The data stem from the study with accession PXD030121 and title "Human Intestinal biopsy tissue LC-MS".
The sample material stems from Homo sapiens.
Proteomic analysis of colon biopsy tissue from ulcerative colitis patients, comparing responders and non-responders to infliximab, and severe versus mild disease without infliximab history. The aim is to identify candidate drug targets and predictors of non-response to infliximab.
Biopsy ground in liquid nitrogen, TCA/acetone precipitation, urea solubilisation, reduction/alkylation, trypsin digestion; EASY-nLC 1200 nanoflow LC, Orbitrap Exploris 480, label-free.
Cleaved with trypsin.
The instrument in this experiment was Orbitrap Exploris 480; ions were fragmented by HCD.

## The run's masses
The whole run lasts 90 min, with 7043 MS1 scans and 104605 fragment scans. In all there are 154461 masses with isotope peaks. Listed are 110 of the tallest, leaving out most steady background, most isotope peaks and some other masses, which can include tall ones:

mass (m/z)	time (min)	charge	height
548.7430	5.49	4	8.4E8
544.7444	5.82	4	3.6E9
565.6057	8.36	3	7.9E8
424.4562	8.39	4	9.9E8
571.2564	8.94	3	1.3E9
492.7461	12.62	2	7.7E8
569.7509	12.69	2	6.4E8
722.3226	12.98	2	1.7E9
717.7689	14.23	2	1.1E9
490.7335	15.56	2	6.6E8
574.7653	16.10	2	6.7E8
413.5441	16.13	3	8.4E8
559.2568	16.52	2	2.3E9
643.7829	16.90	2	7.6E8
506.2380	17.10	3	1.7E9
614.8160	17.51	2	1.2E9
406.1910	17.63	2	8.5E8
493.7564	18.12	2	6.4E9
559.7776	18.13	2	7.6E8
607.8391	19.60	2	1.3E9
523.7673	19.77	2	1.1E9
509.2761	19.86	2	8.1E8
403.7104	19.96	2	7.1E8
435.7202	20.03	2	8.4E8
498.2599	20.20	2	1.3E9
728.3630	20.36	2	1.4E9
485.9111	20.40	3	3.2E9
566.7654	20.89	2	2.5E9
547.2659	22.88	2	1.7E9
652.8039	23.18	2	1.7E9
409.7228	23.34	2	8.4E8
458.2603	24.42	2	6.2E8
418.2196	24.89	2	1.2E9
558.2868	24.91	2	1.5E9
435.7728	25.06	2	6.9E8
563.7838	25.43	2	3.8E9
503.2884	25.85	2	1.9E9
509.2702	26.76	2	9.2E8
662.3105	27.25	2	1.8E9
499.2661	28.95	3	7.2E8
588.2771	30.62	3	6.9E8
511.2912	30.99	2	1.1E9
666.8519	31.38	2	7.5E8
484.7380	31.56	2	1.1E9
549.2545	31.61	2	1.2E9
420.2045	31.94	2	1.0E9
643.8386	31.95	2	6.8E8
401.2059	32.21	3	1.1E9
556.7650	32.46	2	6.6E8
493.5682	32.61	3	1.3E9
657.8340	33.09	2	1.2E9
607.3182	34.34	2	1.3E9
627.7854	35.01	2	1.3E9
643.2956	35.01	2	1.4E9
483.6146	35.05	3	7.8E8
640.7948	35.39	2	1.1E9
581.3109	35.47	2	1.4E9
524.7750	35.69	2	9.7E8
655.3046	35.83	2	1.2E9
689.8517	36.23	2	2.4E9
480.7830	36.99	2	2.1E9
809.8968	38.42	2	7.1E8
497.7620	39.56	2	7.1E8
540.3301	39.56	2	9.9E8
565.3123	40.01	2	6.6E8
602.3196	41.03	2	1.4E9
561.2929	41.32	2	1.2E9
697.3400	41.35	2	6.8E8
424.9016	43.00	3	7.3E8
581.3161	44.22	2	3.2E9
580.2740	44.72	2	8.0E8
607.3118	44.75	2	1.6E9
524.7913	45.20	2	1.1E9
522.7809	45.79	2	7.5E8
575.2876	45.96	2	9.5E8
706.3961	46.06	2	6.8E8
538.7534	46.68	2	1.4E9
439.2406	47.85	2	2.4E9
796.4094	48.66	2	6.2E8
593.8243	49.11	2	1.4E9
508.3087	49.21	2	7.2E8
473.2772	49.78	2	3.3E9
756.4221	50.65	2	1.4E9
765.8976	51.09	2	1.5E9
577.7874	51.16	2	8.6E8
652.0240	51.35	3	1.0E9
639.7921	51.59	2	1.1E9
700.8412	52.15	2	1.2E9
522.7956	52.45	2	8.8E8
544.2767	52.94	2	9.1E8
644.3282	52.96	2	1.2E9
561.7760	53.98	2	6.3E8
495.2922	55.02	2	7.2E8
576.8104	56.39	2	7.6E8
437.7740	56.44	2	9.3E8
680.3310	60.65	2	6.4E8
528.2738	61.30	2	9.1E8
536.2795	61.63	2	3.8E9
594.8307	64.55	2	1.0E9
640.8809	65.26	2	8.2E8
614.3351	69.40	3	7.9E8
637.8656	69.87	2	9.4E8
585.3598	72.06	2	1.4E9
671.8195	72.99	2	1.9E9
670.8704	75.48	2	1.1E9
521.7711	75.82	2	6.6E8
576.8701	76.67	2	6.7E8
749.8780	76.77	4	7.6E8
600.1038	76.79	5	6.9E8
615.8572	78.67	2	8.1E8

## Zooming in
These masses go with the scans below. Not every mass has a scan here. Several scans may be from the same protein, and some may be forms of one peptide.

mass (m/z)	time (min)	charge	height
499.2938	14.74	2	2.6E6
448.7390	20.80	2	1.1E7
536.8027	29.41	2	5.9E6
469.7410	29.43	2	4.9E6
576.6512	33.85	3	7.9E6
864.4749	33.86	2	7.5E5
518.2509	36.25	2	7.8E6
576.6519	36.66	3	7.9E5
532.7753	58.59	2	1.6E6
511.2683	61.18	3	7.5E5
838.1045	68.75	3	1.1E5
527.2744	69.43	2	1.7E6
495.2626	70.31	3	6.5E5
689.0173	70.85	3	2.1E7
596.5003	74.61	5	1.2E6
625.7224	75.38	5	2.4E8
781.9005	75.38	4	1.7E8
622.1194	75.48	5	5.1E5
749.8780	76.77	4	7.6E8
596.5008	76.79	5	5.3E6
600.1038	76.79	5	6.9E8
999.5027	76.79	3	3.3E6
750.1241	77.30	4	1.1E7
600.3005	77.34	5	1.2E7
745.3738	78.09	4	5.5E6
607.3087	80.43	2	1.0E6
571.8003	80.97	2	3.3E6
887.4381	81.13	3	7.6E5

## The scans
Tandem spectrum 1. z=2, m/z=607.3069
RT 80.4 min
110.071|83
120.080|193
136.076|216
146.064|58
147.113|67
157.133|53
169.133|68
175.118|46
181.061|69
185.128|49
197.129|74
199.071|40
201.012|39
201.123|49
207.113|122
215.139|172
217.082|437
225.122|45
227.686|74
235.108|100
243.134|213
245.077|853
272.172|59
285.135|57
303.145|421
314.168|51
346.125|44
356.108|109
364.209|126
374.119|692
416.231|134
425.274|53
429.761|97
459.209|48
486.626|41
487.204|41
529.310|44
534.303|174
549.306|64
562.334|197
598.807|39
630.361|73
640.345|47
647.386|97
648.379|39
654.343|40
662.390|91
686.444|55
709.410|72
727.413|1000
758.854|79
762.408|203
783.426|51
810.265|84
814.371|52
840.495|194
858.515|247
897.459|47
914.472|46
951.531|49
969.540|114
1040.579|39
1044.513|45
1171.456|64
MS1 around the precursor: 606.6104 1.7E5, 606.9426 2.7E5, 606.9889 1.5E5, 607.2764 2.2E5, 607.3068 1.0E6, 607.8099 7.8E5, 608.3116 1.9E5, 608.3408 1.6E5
Match: DEELPTLLHF - confident, 99%
Marked peaks:
* 110.071 = immonium H
* 120.080 = immonium F
* 197.129 = internal TL-18
* 215.139 = internal TL
* 217.082 = a2
* 225.122 = internal EL-18
* 243.134 = internal EL
* 245.077 = b2
* 285.135 = y2-18
* 303.145 = y2
* 346.125 = a3
* 356.108 = b3-18
* 364.209 = y6(2+)
* 374.119 = b3
* 416.231 = y3
* 425.274 = internal LPTL
* 459.209 = a4
* 487.204 = b4
* 529.310 = y4
* 562.334 = internal PTLLH
* 630.361 = y5
* 727.413 = y6
* 840.495 = y7
* 951.531 = y8-18
* 969.540 = y8

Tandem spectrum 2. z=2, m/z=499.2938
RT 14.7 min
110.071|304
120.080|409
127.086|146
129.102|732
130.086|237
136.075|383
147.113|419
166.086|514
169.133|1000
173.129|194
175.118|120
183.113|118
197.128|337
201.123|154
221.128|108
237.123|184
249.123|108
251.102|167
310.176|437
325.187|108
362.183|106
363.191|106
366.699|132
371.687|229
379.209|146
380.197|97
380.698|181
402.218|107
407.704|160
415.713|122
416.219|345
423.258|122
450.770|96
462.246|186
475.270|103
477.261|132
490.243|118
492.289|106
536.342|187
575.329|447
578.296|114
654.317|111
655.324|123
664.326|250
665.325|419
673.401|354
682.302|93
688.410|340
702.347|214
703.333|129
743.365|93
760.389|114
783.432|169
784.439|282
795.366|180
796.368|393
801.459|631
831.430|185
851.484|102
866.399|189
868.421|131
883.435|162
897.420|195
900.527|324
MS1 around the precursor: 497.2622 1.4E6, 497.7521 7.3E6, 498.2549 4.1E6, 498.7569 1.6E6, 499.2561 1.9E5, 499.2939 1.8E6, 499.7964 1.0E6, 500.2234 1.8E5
Match: PVQHLIYK - confident, 99%
Marked peaks:
* 110.071 = immonium H
* 129.102 = y1-18
* 130.086 = y1-17
* 136.075 = immonium Y
* 147.113 = y1
* 169.133 = a2
* 197.128 = b2
* 310.176 = y2
* 325.187 = b3
* 379.209 = internal QHL
* 423.258 = y3
* 450.770 = y7(2+)
* 462.246 = b4
* 492.289 = internal QHLI
* 536.342 = y4
* 575.329 = b5
* 673.401 = y5
* 688.410 = b6
* 784.439 = y6-17
* 801.459 = y6
* 851.484 = b7
* 900.527 = y7

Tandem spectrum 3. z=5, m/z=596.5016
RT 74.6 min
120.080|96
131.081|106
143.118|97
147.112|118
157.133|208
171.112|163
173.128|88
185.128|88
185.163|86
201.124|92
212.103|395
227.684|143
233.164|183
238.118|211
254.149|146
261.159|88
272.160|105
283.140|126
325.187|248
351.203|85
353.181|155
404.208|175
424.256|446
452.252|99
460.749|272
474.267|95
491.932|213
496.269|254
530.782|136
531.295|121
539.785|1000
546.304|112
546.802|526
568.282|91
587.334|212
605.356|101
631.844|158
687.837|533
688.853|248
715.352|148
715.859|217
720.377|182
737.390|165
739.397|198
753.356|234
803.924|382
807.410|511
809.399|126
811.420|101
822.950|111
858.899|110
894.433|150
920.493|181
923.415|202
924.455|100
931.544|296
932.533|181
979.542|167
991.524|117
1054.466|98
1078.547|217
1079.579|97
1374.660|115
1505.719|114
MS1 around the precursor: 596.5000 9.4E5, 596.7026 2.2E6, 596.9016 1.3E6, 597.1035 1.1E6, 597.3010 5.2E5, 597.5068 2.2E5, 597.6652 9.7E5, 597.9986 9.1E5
Match: VAD[-18.0106]ALTNAVAHVDDMPNALSALSDLHAHK - tentative, 40% or VADALT[-18.0106]NAVAHVDDMPNALSALSDLHAHK - doubtful, 15% or VADALTNAVAHVD[-18.0106]DMPNALSALSDLHAHK - doubtful, 15% or VADALTNAVAHVDD[-18.0106]MPNALSALSDLHAHK - doubtful, 15% or something else - doubtful, 15%
The doubt is over which residue is modified.
Marked peaks under the best match:
* 143.118 = a2
* 147.112 = y1
* 157.133 = internal AL-28
* 171.112 = b2
* 173.128 = internal LS-28
* 185.128 = internal AL
* 201.124 = internal LS
* 212.103 = internal PN
* 254.149 = internal ALS-18
* 272.160 = internal ALS
* 283.140 = internal PNA
* 353.181 = internal AD[-18.0106]AL
* 404.208 = y7(2+)
* 424.256 = a5
* 452.252 = b5
* 460.749 = y8(2+)
* 491.932 = y14(3+)
* 496.269 = y9(2+)
* 530.782 = y10-18(2+)
* 539.785 = y10(2+)
* 605.356 = y5
* 631.844 = y12(2+)
* 687.837 = b14(2+)
* 720.377 = y6
* 737.390 = y14(2+)
* 753.356 = b15(2+)
* 807.410 = y7
* 809.399 = y23(3+)
* 858.899 = b17(2+)
* 894.433 = b18(2+)
* 920.493 = y8
* 991.524 = y9
* 1374.660 = b14
* 1505.719 = b15

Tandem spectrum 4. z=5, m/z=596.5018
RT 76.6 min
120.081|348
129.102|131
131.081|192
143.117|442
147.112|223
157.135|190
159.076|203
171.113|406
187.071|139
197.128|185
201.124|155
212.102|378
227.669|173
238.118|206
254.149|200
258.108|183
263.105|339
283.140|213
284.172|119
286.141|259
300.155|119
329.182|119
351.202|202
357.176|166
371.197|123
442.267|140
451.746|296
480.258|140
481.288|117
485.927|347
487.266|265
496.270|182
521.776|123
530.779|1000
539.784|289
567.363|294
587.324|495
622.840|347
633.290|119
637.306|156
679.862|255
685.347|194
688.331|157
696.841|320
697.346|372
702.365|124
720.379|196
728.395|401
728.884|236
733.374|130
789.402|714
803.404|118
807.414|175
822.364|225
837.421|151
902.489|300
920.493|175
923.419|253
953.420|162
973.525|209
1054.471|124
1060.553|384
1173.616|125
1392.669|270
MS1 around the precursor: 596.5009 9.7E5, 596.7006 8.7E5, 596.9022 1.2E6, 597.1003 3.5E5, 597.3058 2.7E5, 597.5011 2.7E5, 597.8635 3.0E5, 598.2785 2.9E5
Match: no confident match

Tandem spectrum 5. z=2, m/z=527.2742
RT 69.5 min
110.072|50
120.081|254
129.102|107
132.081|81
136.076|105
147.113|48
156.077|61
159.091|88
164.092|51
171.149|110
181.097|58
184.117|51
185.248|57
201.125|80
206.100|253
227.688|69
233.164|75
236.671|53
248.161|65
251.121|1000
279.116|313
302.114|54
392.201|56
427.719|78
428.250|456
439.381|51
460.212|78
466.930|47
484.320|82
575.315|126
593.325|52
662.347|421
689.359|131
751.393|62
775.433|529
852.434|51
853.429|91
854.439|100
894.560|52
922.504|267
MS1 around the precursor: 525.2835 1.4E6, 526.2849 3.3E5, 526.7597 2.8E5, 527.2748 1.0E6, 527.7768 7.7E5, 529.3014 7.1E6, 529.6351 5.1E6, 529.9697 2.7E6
Match: MFLSFPT[-18.0106]TK - leaning, 80% or MFLSFPTT[-18.0106]K - doubtful, 5%
The doubt is over which residue is modified.
Marked peaks under the best match:
* 120.081 = immonium F
* 129.102 = y1-18
* 147.113 = y1
* 181.097 = internal PT[-18.0106]
* 201.125 = internal LS
* 248.161 = y2
* 251.121 = a2
* 279.116 = b2
* 392.201 = b3
* 428.250 = y4
* 575.315 = y5
* 662.347 = y6
* 775.433 = y7
* 922.504 = y8

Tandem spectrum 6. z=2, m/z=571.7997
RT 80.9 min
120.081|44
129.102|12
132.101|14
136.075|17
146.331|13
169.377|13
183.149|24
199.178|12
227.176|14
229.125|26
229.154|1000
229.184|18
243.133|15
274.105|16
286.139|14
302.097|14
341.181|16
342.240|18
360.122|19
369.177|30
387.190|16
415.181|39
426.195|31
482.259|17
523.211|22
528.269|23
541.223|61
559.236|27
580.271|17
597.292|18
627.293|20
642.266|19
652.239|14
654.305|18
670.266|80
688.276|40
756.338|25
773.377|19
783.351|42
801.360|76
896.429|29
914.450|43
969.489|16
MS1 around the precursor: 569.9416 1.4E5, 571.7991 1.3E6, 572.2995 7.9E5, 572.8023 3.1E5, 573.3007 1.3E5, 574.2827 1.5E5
Match: EGSLGDELLPL - confident, 99%
Marked peaks:
* 132.101 = y1
* 199.178 = internal LL-28
* 227.176 = internal LL
* 229.154 = y2
* 243.133 = internal EL
* 274.105 = b3
* 286.139 = internal LGD
* 302.097 = internal GDE
* 342.240 = y3
* 369.177 = b4-18
* 387.190 = b4
* 415.181 = internal LGDE
* 426.195 = b5-18
* 541.223 = b6-18
* 559.236 = b6
* 670.266 = b7-18
* 688.276 = b7
* 783.351 = b8-18
* 801.360 = b8
* 896.429 = b9-18
* 914.450 = b9

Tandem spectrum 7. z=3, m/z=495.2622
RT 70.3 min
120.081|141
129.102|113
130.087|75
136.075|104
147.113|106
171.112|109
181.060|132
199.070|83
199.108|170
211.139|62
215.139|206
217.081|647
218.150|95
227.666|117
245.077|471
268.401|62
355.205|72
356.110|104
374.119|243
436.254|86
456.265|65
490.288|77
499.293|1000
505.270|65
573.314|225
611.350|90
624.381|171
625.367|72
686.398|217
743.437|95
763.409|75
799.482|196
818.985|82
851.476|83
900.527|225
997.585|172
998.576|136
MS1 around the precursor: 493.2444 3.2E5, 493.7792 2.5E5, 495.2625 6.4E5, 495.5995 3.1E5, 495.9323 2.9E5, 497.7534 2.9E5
Against scan 1, this peptide measures about 270.17 Da heavier. Recurring here: scan 1's b2 and b3. Shifted by that mass: that scan's y2 to 573.314 (y5 here), y3 to 686.398 (y6 here), y4 to 799.482 (y7 here), y5 to 900.527 (y8 here), y6 to 997.585 (y9 here).
Match: DEELPTLLHFAAK - confident, 99%
Marked peaks:
* 120.081 = immonium F
* 129.102 = y1-18
* 130.087 = y1-17
* 147.113 = y1
* 171.112 = internal PT-28
* 199.108 = internal PT
* 215.139 = internal TL
* 217.081 = a2
* 218.150 = y2
* 245.077 = b2
* 356.110 = b3-18
* 374.119 = b3
* 436.254 = y4
* 490.288 = y9-18(2+)
* 499.293 = y9(2+)
* 573.314 = y5
* 611.350 = y11-18(2+)
* 686.398 = y6
* 799.482 = y7
* 900.527 = y8
* 997.585 = y9

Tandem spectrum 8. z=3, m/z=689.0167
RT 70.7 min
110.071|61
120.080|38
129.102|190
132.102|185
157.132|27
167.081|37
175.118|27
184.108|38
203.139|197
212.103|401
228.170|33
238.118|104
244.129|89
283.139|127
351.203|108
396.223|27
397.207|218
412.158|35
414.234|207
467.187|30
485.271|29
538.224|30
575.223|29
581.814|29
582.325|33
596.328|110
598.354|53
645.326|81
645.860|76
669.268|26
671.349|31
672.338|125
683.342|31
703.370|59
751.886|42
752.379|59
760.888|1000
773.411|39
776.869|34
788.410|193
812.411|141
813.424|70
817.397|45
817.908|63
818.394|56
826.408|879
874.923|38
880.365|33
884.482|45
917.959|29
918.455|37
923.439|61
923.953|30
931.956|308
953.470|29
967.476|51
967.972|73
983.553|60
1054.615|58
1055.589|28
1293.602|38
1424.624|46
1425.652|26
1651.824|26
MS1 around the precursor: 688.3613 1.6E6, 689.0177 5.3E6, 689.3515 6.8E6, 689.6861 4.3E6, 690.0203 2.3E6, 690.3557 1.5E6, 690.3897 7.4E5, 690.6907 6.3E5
Match: KVADALTNAVAHVDDMPNAL - confident, 99%
Marked peaks:
* 110.071 = immonium H
* 132.102 = y1
* 184.108 = internal PN-28
* 203.139 = y2
* 212.103 = internal PN
* 228.170 = b2
* 283.139 = internal PNA
* 396.223 = b4-18
* 397.207 = b4-17
* 414.234 = b4
* 467.187 = internal HVDD
* 485.271 = b5
* 596.328 = b12(2+)
* 598.354 = b6
* 645.860 = b13(2+)
* 683.342 = precursor-17(3+)
* 703.370 = b14(2+)
* 751.886 = b15-18(2+)
* 752.379 = b15-17(2+)
* 760.888 = b15(2+)
* 817.397 = b16-18(2+)
* 826.408 = b16(2+)
* 884.482 = b9
* 923.439 = b18-17(2+)
* 931.956 = b18(2+)
* 967.476 = b19(2+)
* 967.972 = b19(2+) M+1
* 983.553 = b10

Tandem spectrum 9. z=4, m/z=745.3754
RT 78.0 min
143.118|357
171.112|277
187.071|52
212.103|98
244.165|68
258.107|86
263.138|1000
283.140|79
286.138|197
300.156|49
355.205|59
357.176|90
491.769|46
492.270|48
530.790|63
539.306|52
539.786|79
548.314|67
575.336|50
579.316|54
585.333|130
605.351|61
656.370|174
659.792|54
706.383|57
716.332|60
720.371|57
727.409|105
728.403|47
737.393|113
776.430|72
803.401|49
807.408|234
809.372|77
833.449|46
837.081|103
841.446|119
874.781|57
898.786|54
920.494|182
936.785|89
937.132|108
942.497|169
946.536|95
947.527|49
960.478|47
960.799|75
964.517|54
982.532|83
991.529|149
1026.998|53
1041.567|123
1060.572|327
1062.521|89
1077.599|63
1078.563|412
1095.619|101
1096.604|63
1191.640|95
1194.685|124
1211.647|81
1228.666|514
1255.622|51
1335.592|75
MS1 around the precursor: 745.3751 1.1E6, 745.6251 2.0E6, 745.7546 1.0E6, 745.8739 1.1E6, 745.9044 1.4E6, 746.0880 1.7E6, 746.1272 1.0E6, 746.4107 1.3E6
Match: VADALTNAVAHVD[-18.0106]DMPNALSALSDLHAHK - tentative, 40% or VADALTNAVAHVDD[-18.0106]MPNALSALSDLHAHK - tentative, 40% or something else - doubtful, 20%
The doubt is over which residue is modified.
Marked peaks under the best match:
* 143.118 = a2
* 171.112 = b2
* 187.071 = internal AD
* 212.103 = internal PN
* 258.107 = internal ADA
* 283.140 = internal PNA
* 286.138 = b3
* 300.156 = internal DAL
* 355.205 = y3
* 357.176 = b4
* 492.270 = y4
* 539.786 = y10(2+)
* 605.351 = y5
* 720.371 = y6
* 737.393 = y14(2+)
* 803.401 = y23(3+)
* 807.408 = y7
* 837.081 = y24(3+)
* 874.781 = y25(3+)
* 920.494 = y8
* 936.785 = y27(3+)
* 960.478 = y28(3+)
* 991.529 = y9
* 1026.998 = y19(2+)
* 1062.521 = y20(2+)
* 1078.563 = y10
* 1191.640 = y11

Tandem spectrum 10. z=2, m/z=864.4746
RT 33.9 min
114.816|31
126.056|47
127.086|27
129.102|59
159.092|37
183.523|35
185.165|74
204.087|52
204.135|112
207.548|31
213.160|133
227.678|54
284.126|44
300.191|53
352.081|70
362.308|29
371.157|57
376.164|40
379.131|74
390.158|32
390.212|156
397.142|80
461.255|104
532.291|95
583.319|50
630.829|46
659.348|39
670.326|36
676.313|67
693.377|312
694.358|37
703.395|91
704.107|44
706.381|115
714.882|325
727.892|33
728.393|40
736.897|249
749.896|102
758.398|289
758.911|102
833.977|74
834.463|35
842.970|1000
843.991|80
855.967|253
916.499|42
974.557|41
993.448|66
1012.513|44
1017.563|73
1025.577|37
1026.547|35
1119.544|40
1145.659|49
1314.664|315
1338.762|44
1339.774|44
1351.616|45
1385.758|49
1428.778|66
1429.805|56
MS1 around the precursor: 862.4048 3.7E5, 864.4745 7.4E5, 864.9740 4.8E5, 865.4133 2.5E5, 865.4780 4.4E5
Match: VLSPADKTNVK[+43.0058]AAWGK - fairly confident, 90%
Marked peaks:
* 129.102 = y1-18
* 159.092 = immonium W
* 185.165 = a2
* 204.135 = y2
* 213.160 = b2
* 284.126 = internal PAD
* 300.191 = b3
* 371.157 = internal SPAD
* 390.212 = y3
* 461.255 = y4
* 532.291 = y5
* 583.319 = b6
* 630.829 = y11(2+)
* 703.395 = y6
* 706.381 = y13-17(2+)
* 714.882 = y13(2+)
* 749.896 = y14-17(2+)
* 758.398 = y14(2+)
* 855.967 = precursor-17(2+)
* 916.499 = y8
* 1017.563 = y9
* 1025.577 = b10
* 1145.659 = y10
* 1314.664 = y12-17
* 1338.762 = b13
* 1339.774 = b13 M+1
* 1428.778 = y13

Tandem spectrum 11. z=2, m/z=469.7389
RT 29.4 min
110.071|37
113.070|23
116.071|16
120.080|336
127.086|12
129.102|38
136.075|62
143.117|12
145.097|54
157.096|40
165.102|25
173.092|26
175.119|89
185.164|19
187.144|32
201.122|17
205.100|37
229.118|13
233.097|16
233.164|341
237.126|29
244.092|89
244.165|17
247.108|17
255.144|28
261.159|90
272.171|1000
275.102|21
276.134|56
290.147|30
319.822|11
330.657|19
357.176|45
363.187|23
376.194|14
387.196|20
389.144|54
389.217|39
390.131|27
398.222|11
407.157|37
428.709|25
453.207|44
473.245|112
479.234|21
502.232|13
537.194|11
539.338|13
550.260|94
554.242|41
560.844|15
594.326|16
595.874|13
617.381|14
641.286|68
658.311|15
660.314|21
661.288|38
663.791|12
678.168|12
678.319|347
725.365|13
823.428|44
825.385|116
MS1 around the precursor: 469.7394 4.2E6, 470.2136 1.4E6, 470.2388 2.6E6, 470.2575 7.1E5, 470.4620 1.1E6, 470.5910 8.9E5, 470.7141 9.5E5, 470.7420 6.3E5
Match: LFQYDPR - confident, 99%
Marked peaks:
* 120.080 = immonium F
* 136.075 = immonium Y
* 175.119 = y1
* 233.164 = a2
* 255.144 = y2-17
* 261.159 = b2
* 272.171 = y2
* 276.134 = internal FQ
* 330.657 = y5-18(2+)
* 387.196 = y3
* 389.217 = b3
* 407.157 = internal QYD
* 550.260 = y4
* 660.314 = y5-18
* 661.288 = y5-17
* 678.319 = y5
* 825.385 = y6

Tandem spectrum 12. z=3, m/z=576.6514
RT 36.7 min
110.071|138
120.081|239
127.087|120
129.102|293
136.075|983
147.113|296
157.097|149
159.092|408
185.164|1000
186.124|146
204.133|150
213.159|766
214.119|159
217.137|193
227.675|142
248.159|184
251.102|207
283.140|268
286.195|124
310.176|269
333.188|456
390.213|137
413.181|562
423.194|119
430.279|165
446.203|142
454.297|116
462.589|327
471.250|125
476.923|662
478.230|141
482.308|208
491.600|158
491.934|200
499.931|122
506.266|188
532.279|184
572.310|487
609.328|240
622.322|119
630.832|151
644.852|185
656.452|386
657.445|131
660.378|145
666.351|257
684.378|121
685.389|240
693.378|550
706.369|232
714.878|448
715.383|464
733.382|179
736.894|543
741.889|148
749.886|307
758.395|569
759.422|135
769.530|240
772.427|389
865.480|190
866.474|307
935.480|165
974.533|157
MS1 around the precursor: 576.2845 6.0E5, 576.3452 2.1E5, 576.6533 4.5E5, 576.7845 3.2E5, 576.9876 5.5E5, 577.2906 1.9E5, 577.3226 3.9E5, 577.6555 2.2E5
The same neutral mass as scan 10, in a different charge state, but 3 min later. A modification may sit on another residue here, which would move the fragments between the two sites. Recurring here: that scan's b2, y2, y3, y5, y11(2+), y13(2+) and y14(2+).
Match: VLSPADK[+43.0058]TNVKAAWGK - fairly confident, 90%
Marked peaks:
* 129.102 = y1-18
* 147.113 = y1
* 159.092 = immonium W
* 185.164 = a2
* 186.124 = y2-18
* 204.133 = y2
* 213.159 = b2
* 390.213 = y3
* 476.923 = y13(3+)
* 532.279 = y5
* 622.322 = y11-17(2+)
* 630.832 = y11(2+)
* 660.378 = y6
* 666.351 = y12(2+)
* 706.369 = y13-17(2+)
* 714.878 = y13(2+)
* 715.383 = y13(2+) M+1
* 749.886 = y14-17(2+)
* 758.395 = y14(2+)
* 974.533 = y9

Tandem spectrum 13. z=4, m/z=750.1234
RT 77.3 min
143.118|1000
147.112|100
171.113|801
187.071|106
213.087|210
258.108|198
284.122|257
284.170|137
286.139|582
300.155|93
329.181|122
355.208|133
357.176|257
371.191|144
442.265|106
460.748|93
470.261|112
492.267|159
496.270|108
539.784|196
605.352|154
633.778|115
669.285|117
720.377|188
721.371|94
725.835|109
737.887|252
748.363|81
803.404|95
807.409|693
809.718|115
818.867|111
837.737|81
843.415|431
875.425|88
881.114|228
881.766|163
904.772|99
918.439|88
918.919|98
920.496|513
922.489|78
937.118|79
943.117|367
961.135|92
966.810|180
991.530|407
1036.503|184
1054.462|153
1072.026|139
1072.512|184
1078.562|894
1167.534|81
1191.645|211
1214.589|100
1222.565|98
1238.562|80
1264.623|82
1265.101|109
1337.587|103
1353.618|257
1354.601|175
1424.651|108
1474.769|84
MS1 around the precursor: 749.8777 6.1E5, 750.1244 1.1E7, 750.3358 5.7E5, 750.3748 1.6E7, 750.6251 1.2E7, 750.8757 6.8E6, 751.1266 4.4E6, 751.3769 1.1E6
Match: VADALTNAVAHVDDMPN[+0.9840]ALSALSDLHAHK - fairly confident, 95%
Marked peaks:
* 143.118 = a2
* 147.112 = y1
* 171.113 = b2
* 187.071 = internal AD
* 213.087 = internal PN[+0.9840]
* 258.108 = internal ADA
* 284.122 = internal PN[+0.9840]A
* 284.170 = y2
* 286.139 = b3
* 300.155 = internal DAL
* 329.181 = a4
* 355.208 = y3
* 357.176 = b4
* 371.191 = internal ADAL
* 442.265 = a5
* 460.748 = y8(2+)
* 470.261 = b5
* 492.267 = y4
* 496.270 = y9(2+)
* 539.784 = y10(2+)
* 605.352 = y5
* 720.377 = y6
* 737.887 = y14(2+)
* 803.404 = y15(2+)
* 807.409 = y7
* 809.718 = y23(3+)
* 843.415 = y24(3+)
* 881.114 = y25(3+)
* 881.766 = b26(3+)
* 904.772 = y26(3+)
* 918.439 = y17(2+)
* 920.496 = y8
* 943.117 = y27(3+)
* 966.810 = y28(3+)
* 991.530 = y9
* 1036.503 = y19(2+)
* 1072.026 = y20(2+)
* 1078.562 = y10
* 1191.645 = y11
* 1264.623 = y24(2+)
* 1474.769 = y14

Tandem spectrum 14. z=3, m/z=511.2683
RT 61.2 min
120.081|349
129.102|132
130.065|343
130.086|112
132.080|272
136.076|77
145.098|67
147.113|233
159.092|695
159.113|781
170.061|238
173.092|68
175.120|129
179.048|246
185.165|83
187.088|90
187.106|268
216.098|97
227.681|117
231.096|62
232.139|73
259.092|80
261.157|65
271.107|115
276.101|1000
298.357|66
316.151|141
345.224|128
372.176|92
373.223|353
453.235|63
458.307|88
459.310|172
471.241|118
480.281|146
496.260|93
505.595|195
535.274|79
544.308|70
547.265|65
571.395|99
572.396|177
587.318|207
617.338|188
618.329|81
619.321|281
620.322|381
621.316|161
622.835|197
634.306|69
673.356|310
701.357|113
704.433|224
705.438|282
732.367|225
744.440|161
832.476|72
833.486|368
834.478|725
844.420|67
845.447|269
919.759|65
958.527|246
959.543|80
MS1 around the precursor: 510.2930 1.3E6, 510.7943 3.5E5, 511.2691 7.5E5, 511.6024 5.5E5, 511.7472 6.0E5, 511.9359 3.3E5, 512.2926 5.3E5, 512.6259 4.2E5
Match: WTASQLLDHSFVK - confident, 99%
Marked peaks:
* 120.081 = immonium F
* 129.102 = y1-18
* 130.086 = y1-17
* 147.113 = y1
* 159.092 = immonium W
* 480.281 = y4
* 505.595 = precursor-17(3+)
* 587.318 = y10(2+)
* 617.338 = y5
* 622.835 = y11(2+)
* 673.356 = y12(2+)
* 732.367 = y6
* 845.447 = y7
* 958.527 = y8

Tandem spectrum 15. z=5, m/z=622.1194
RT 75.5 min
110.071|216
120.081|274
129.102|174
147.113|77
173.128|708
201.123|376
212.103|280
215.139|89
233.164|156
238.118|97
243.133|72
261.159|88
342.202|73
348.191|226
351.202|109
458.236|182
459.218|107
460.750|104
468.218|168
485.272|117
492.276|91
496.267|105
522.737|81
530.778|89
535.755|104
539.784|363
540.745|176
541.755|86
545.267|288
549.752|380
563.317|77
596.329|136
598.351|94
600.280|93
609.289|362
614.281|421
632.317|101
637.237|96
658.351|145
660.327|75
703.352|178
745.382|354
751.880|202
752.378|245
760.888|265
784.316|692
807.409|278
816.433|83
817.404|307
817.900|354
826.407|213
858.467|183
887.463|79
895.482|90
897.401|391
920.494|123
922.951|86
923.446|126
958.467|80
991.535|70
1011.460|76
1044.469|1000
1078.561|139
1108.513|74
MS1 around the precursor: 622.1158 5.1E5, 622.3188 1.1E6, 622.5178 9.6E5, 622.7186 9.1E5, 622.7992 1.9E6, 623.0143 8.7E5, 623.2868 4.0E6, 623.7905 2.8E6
Match: KVADALT[-18.0106]NAVAHVDDMPNALSALSDLHAHK - doubtful, 15% or KVADALTNAVAHVD[-18.0106]DMPNALSALSDLHAHK - doubtful, 10% or KVADALTNAVAHVDD[-18.0106]MPNALSALSDLHAHK - doubtful, 10% or something else - leaning, 65%
The doubt is over which residue is modified.
Marked peaks under the best match:
* 110.071 = immonium H
* 129.102 = y1-18
* 147.113 = y1
* 460.750 = y8(2+)
* 485.272 = b5
* 496.267 = y9(2+)
* 530.778 = y10-18(2+)
* 539.784 = y10(2+)
* 545.267 = b16(3+)
* 596.329 = y11(2+)
* 598.351 = b6
* 703.352 = y6-17
* 751.880 = b15(2+)
* 752.378 = b15(2+) M+1
* 807.409 = y7
* 817.404 = b16(2+)
* 817.900 = b16(2+) M+1
* 920.494 = y8
* 922.951 = b18(2+)
* 923.446 = b18(2+) M+1
* 958.467 = b19(2+)
* 991.535 = y9
* 1078.561 = y10

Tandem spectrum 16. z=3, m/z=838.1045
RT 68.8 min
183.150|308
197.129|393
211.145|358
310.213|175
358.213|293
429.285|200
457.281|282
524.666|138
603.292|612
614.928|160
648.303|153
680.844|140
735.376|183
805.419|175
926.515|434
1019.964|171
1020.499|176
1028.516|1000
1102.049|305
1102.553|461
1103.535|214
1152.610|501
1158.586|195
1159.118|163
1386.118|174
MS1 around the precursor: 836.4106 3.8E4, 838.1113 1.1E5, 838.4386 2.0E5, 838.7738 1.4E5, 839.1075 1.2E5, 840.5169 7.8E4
Match: VPLFPENGLHQQPEPLLPNNMK - fairly confident, 90%
Marked peaks:
* 183.150 = internal PL-28
* 197.129 = b2
* 211.145 = internal PL
* 310.213 = b3
* 358.213 = internal PLF
* 429.285 = a4
* 457.281 = b4
* 603.292 = y5
* 926.515 = y8
* 1028.516 = y18(2+)
* 1102.049 = y19(2+)
* 1102.553 = y19(2+) M+1
* 1152.610 = y10
* 1158.586 = y20(2+)

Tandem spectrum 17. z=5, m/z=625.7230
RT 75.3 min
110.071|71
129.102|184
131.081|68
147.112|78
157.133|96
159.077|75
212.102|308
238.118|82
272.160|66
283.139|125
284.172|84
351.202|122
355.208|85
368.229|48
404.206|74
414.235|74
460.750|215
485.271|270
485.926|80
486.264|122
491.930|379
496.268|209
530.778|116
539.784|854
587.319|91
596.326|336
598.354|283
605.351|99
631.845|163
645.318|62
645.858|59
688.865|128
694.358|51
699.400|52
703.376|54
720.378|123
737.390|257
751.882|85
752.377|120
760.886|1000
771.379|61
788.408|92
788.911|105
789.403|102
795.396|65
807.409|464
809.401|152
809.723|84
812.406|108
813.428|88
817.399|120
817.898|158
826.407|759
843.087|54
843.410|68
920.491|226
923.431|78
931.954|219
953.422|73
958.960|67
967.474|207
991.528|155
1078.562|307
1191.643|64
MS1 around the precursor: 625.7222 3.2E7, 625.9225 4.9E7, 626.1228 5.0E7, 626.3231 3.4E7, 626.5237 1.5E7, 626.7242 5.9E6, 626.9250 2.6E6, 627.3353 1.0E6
Compared with scan 8, this peptide measures about 1059.55 Da heavier. Recurring here: that scan's b6, b12(2+), b13(2+), b14(2+), b15(2+), b16(2+), b18(2+) and b19(2+).
Match: KVADALTNAVAHVDDMPNALSALSDLHAHK - confident, 99%
Marked peaks:
* 110.071 = immonium H
* 129.102 = y1-18
* 131.081 = internal SA-28
* 147.112 = y1
* 159.077 = internal SA
* 212.102 = internal PN
* 272.160 = internal ALS
* 283.139 = internal PNA
* 284.172 = y2
* 355.208 = y3
* 404.206 = y7(2+)
* 414.235 = b4
* 460.750 = y8(2+)
* 485.271 = b5
* 491.930 = y14(3+)
* 496.268 = y9(2+)
* 530.778 = y10-18(2+)
* 539.784 = y10(2+)
* 587.319 = b12-18(2+)
* 596.326 = b12(2+)
* 598.354 = b6
* 605.351 = y5
* 631.845 = y12(2+)
* 645.318 = b19(3+)
* 645.858 = b13(2+)
* 688.865 = y13(2+)
* 699.400 = b7
* 703.376 = b14(2+)
* 720.378 = y6
* 737.390 = y14(2+)
* 751.882 = b15-18(2+)
* 752.377 = b15-17(2+)
* 760.886 = b15(2+)
* 771.379 = y22(3+)
* 789.403 = y7-18
* 807.409 = y7
* 809.401 = y23(3+)
* 817.399 = b16-18(2+)
* 817.898 = b16-17(2+)
* 826.407 = b16(2+)
* 843.087 = y24(3+)
* 920.491 = y8
* 931.954 = b18(2+)
* 958.960 = b19-17(2+)
* 967.474 = b19(2+)
* 991.528 = y9
* 1078.562 = y10
* 1191.643 = b12

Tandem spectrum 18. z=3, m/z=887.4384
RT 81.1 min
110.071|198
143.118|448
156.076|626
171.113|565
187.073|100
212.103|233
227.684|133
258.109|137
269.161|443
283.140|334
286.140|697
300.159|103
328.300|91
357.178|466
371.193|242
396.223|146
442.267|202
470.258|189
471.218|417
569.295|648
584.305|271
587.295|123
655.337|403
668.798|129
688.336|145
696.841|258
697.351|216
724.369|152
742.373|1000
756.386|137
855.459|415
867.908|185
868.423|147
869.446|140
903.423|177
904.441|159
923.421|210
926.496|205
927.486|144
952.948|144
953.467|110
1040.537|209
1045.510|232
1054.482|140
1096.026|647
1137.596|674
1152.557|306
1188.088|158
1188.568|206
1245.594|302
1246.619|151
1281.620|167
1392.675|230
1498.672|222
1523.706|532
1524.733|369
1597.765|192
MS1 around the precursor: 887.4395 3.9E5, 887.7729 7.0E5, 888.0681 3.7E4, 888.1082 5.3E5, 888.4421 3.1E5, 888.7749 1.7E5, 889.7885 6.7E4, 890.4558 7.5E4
Relative to scan 13, this peptide measures about 337.17 Da lighter. Recurring here: that scan's b2, b3, b4 and b5. Shifted by that mass, divided by the ion's charge: that scan's y14 to 1137.596 (y11 here), y14(2+) to 569.295 (y11(2+) here), y24(2+) to 1096.026 (y21(2+) here).
Match: VADALTNAVAHVDDMPNALSALSDLH - confident, 99%
Marked peaks:
* 110.071 = immonium H
* 143.118 = a2
* 156.076 = y1
* 171.113 = b2
* 212.103 = internal PN
* 258.109 = internal ADA
* 269.161 = y2
* 283.140 = internal PNA
* 286.140 = b3
* 357.178 = b4
* 371.193 = internal ADAL
* 396.223 = internal PNAL
* 442.267 = a5
* 470.258 = b5
* 471.218 = y4
* 569.295 = y11(2+)
* 584.305 = y5
* 655.337 = y6
* 688.336 = b14-17(2+)
* 696.841 = b14(2+)
* 724.369 = y7-18
* 742.373 = y7
* 756.386 = b8
* 855.459 = b9
* 867.908 = b17(2+)
* 903.423 = b18(2+)
* 926.496 = b10
* 952.948 = y18(2+)
* 1040.537 = y10
* 1045.510 = y20(2+)
* 1096.026 = y21(2+)
* 1137.596 = y11
* 1152.557 = y22(2+)
* 1188.088 = y23(2+)
* 1245.594 = y24(2+)
* 1392.675 = b14
* 1498.672 = y14
* 1523.706 = b15
* 1597.765 = y15

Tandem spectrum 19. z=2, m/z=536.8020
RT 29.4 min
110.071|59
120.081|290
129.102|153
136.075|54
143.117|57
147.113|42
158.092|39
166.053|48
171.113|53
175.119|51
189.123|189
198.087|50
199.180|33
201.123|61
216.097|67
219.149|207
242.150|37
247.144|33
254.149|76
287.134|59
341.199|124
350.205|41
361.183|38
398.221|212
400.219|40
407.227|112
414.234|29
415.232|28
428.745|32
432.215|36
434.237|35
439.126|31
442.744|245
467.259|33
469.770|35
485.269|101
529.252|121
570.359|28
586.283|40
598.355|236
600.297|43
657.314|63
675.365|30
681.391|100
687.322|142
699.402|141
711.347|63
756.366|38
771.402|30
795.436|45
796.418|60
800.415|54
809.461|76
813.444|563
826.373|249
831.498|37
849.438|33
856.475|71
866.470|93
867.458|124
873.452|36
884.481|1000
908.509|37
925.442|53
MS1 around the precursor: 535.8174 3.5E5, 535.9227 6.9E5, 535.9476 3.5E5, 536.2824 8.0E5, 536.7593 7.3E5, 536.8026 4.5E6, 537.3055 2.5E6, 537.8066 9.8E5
Compared with scan 8, this peptide measures about 992.44 Da lighter. Recurring here: that scan's b4, b5, b6 and b9.
Match: KVADALTNAVA - confident, 99%
Marked peaks:
* 171.113 = y2-18
* 189.123 = y2
* 198.087 = internal TN-18
* 216.097 = internal TN
* 242.150 = y3-18
* 287.134 = internal TNA
* 341.199 = b7-18(2+)
* 350.205 = b7(2+)
* 398.221 = b8-18(2+)
* 400.219 = internal ALTN
* 407.227 = b8(2+)
* 414.234 = b4
* 442.744 = b9(2+)
* 467.259 = b5-18
* 485.269 = b5
* 570.359 = a6
* 598.355 = b6
* 681.391 = b7-18
* 699.402 = b7
* 795.436 = b8-18
* 796.418 = b8-17
* 813.444 = b8
* 866.470 = b9-18
* 867.458 = b9-17
* 884.481 = b9

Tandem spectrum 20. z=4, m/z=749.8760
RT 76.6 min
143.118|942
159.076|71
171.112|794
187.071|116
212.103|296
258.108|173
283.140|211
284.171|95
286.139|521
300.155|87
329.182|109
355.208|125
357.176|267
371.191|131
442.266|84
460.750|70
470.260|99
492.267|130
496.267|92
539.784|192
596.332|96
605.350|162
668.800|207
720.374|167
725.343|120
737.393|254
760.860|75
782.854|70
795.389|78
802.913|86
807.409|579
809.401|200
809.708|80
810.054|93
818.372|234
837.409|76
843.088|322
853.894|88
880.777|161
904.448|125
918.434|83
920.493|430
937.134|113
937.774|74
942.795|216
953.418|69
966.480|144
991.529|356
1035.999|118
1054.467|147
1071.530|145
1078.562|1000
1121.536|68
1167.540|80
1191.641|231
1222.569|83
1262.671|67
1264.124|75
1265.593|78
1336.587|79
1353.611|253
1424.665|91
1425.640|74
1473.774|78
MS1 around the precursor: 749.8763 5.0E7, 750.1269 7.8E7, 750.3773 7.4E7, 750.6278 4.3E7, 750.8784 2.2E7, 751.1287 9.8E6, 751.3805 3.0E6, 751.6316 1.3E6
Relative to scan 13, this peptide measures about 0.99 Da lighter. Recurring here: scan 13's y7, y8, y8(2+), y9, y9(2+), y10, y10(2+) and y11. Shifted by that mass, divided by the ion's charge: scan 13's y14 to 1473.774, y14(2+) to 737.393, y15(2+) to 802.913, y19(2+) to 1035.999, y20(2+) to 1071.530.
Match: VADALTNAVAHVDDMPNALSALSDLHAHK - confident, 99%
Marked peaks:
* 143.118 = a2
* 159.076 = internal SA
* 171.112 = b2
* 187.071 = internal AD
* 212.103 = internal PN
* 258.108 = internal ADA
* 283.140 = internal PNA
* 284.171 = y2
* 286.139 = b3
* 300.155 = internal DAL
* 329.182 = a4
* 355.208 = y3
* 357.176 = b4
* 371.191 = internal ADAL
* 442.266 = a5
* 460.750 = y8(2+)
* 470.260 = b5
* 492.267 = y4
* 496.267 = y9(2+)
* 539.784 = y10(2+)
* 596.332 = y11(2+)
* 605.350 = y5
* 720.374 = y6
* 737.393 = y14(2+)
* 802.913 = y15(2+)
* 807.409 = y7
* 809.401 = y23(3+)
* 843.088 = y24(3+)
* 880.777 = y25(3+)
* 904.448 = y26(3+)
* 920.493 = y8
* 942.795 = y27(3+)
* 966.480 = y28(3+)
* 991.529 = y9
* 1035.999 = y19(2+)
* 1071.530 = y20(2+)
* 1078.562 = y10
* 1191.641 = y11
* 1262.671 = y12
* 1264.124 = y24(2+)
* 1473.774 = y14

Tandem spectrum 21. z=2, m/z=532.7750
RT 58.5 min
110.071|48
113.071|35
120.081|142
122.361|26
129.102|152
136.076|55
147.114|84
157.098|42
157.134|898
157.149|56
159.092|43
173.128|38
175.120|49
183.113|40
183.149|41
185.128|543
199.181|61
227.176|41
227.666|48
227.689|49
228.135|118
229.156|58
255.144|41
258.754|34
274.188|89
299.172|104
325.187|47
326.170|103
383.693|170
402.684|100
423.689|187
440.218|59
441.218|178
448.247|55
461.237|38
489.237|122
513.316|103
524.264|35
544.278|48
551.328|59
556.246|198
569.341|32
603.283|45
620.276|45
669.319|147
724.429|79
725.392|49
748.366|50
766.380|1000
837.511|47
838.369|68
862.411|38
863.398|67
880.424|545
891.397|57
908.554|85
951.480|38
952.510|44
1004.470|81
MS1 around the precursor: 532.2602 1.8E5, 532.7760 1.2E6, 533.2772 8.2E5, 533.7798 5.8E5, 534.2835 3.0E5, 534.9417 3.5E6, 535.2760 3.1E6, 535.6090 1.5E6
Match: ALNPLDYMK - confident, 99%
Marked peaks:
* 129.102 = y1-18
* 136.076 = immonium Y
* 147.114 = y1
* 157.134 = a2
* 185.128 = b2
* 228.135 = internal LN
* 299.172 = b3
* 325.187 = internal LNP
* 326.170 = internal PLD
* 383.693 = y6(2+)
* 440.218 = internal NPLD
* 441.218 = y3
* 489.237 = internal PLDY
* 524.264 = precursor-17(2+)
* 556.246 = y4
* 620.276 = internal PLDYM
* 669.319 = y5
* 748.366 = y6-18
* 766.380 = y6
* 862.411 = y7-18
* 863.398 = y7-17
* 880.424 = y7

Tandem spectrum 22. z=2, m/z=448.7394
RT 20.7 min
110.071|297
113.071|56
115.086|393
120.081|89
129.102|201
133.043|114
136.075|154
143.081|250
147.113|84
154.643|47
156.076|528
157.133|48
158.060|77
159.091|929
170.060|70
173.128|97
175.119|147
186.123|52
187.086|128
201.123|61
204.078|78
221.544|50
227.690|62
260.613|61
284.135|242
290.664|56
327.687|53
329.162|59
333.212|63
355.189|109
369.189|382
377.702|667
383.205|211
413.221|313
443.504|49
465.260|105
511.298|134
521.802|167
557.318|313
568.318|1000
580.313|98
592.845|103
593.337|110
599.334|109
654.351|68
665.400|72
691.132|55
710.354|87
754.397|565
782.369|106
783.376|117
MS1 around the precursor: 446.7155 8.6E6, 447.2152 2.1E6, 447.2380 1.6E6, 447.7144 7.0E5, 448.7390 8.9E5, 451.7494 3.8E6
Match: AAWGKVGAH - confident, 99%
Marked peaks:
* 110.071 = immonium H
* 115.086 = a2
* 143.081 = b2
* 156.076 = y1
* 159.091 = immonium W
* 186.123 = internal GK
* 284.135 = y3
* 329.162 = b3
* 369.189 = y7-17(2+)
* 377.702 = y7(2+)
* 383.205 = y4
* 413.221 = y8(2+)
* 511.298 = y5
* 568.318 = y6
* 754.397 = y7

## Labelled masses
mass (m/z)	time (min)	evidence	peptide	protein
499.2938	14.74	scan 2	PVQHLIYK	FGL2
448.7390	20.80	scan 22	AAWGKVGAH	HBA1 (or a close relative)
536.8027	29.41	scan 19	KVADALTNAVA	HBA1 (or a close relative)
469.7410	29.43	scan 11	LFQYDPR	SMPDL3A
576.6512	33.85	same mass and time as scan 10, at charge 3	VLSPADKTNVK[+43.0058]AAWGK	HBA1 (or a close relative)
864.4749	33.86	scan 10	VLSPADKTNVK[+43.0058]AAWGK	HBA1 (or a close relative)
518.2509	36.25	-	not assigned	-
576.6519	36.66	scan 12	VLSPADK[+43.0058]TNVKAAWGK	HBA1 (or a close relative)
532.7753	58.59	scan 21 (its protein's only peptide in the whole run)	ALNPLDYMK	SLC8B1 (rests on one peptide)
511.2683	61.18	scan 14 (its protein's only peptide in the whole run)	WTASQLLDHSFVK	MAP3K4 (rests on one peptide)
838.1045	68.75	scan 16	VPLFPENGLHQQPEPLLPNNMK	N4BP1
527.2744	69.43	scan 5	MFLSFPT[-18.0106]TK (site uncertain)	HBA1 (or a close relative)
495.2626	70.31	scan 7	DEELPTLLHFAAK	PIK3AP1
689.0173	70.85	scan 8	KVADALTNAVAHVDDMPNAL	HBA1 (or a close relative)
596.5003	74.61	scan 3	VAD[-18.0106]ALTNAVAHVDDMPNALSALSDLHAHK (site uncertain)	HBA1 (or a close relative)
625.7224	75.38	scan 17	KVADALTNAVAHVDDMPNALSALSDLHAHK	HBA1 (or a close relative)
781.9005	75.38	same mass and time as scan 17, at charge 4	KVADALTNAVAHVDDMPNALSALSDLHAHK	HBA1 (or a close relative)
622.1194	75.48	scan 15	KVADALT[-18.0106]NAVAHVDDMPNALSALSDLHAHK (only a guess)	HBA1 (or a close relative), if the peptide is right
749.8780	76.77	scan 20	VADALTNAVAHVDDMPNALSALSDLHAHK	HBA1 (or a close relative)
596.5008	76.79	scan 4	not assigned	-
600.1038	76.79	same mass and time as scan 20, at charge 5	VADALTNAVAHVDDMPNALSALSDLHAHK	HBA1 (or a close relative)
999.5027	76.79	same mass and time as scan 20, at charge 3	VADALTNAVAHVDDMPNALSALSDLHAHK	HBA1 (or a close relative)
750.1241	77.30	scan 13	VADALTNAVAHVDDMPN[+0.9840]ALSALSDLHAHK	HBA1 (or a close relative)
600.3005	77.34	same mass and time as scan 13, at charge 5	VADALTNAVAHVDDMPN[+0.9840]ALSALSDLHAHK	HBA1 (or a close relative)
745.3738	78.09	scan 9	VADALTNAVAHVD[-18.0106]DMPNALSALSDLHAHK (site uncertain)	HBA1 (or a close relative)
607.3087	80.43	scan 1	DEELPTLLHF	PIK3AP1
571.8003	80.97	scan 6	EGSLGDELLPL	KCTD12
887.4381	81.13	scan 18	VADALTNAVAHVDDMPNALSALSDLH	HBA1 (or a close relative)

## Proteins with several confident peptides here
- Scans 1 and 7: 2 peptides of Phosphoinositide 3-kinase adapter protein 1 (PIK3AP1, Q6ZUJ8). These scans cover residues 333-345 of its 805 residues.
- Scans 3, 5, 8, 9, 10, 12, 13, 17, 18, 19, 20 and 22: 8 peptides of Hemoglobin subunit alpha (HBA1, P69905). These scans cover residues 2-21, 33-41 and 62-91 of its 142 residues. Scan 15 may belong here too.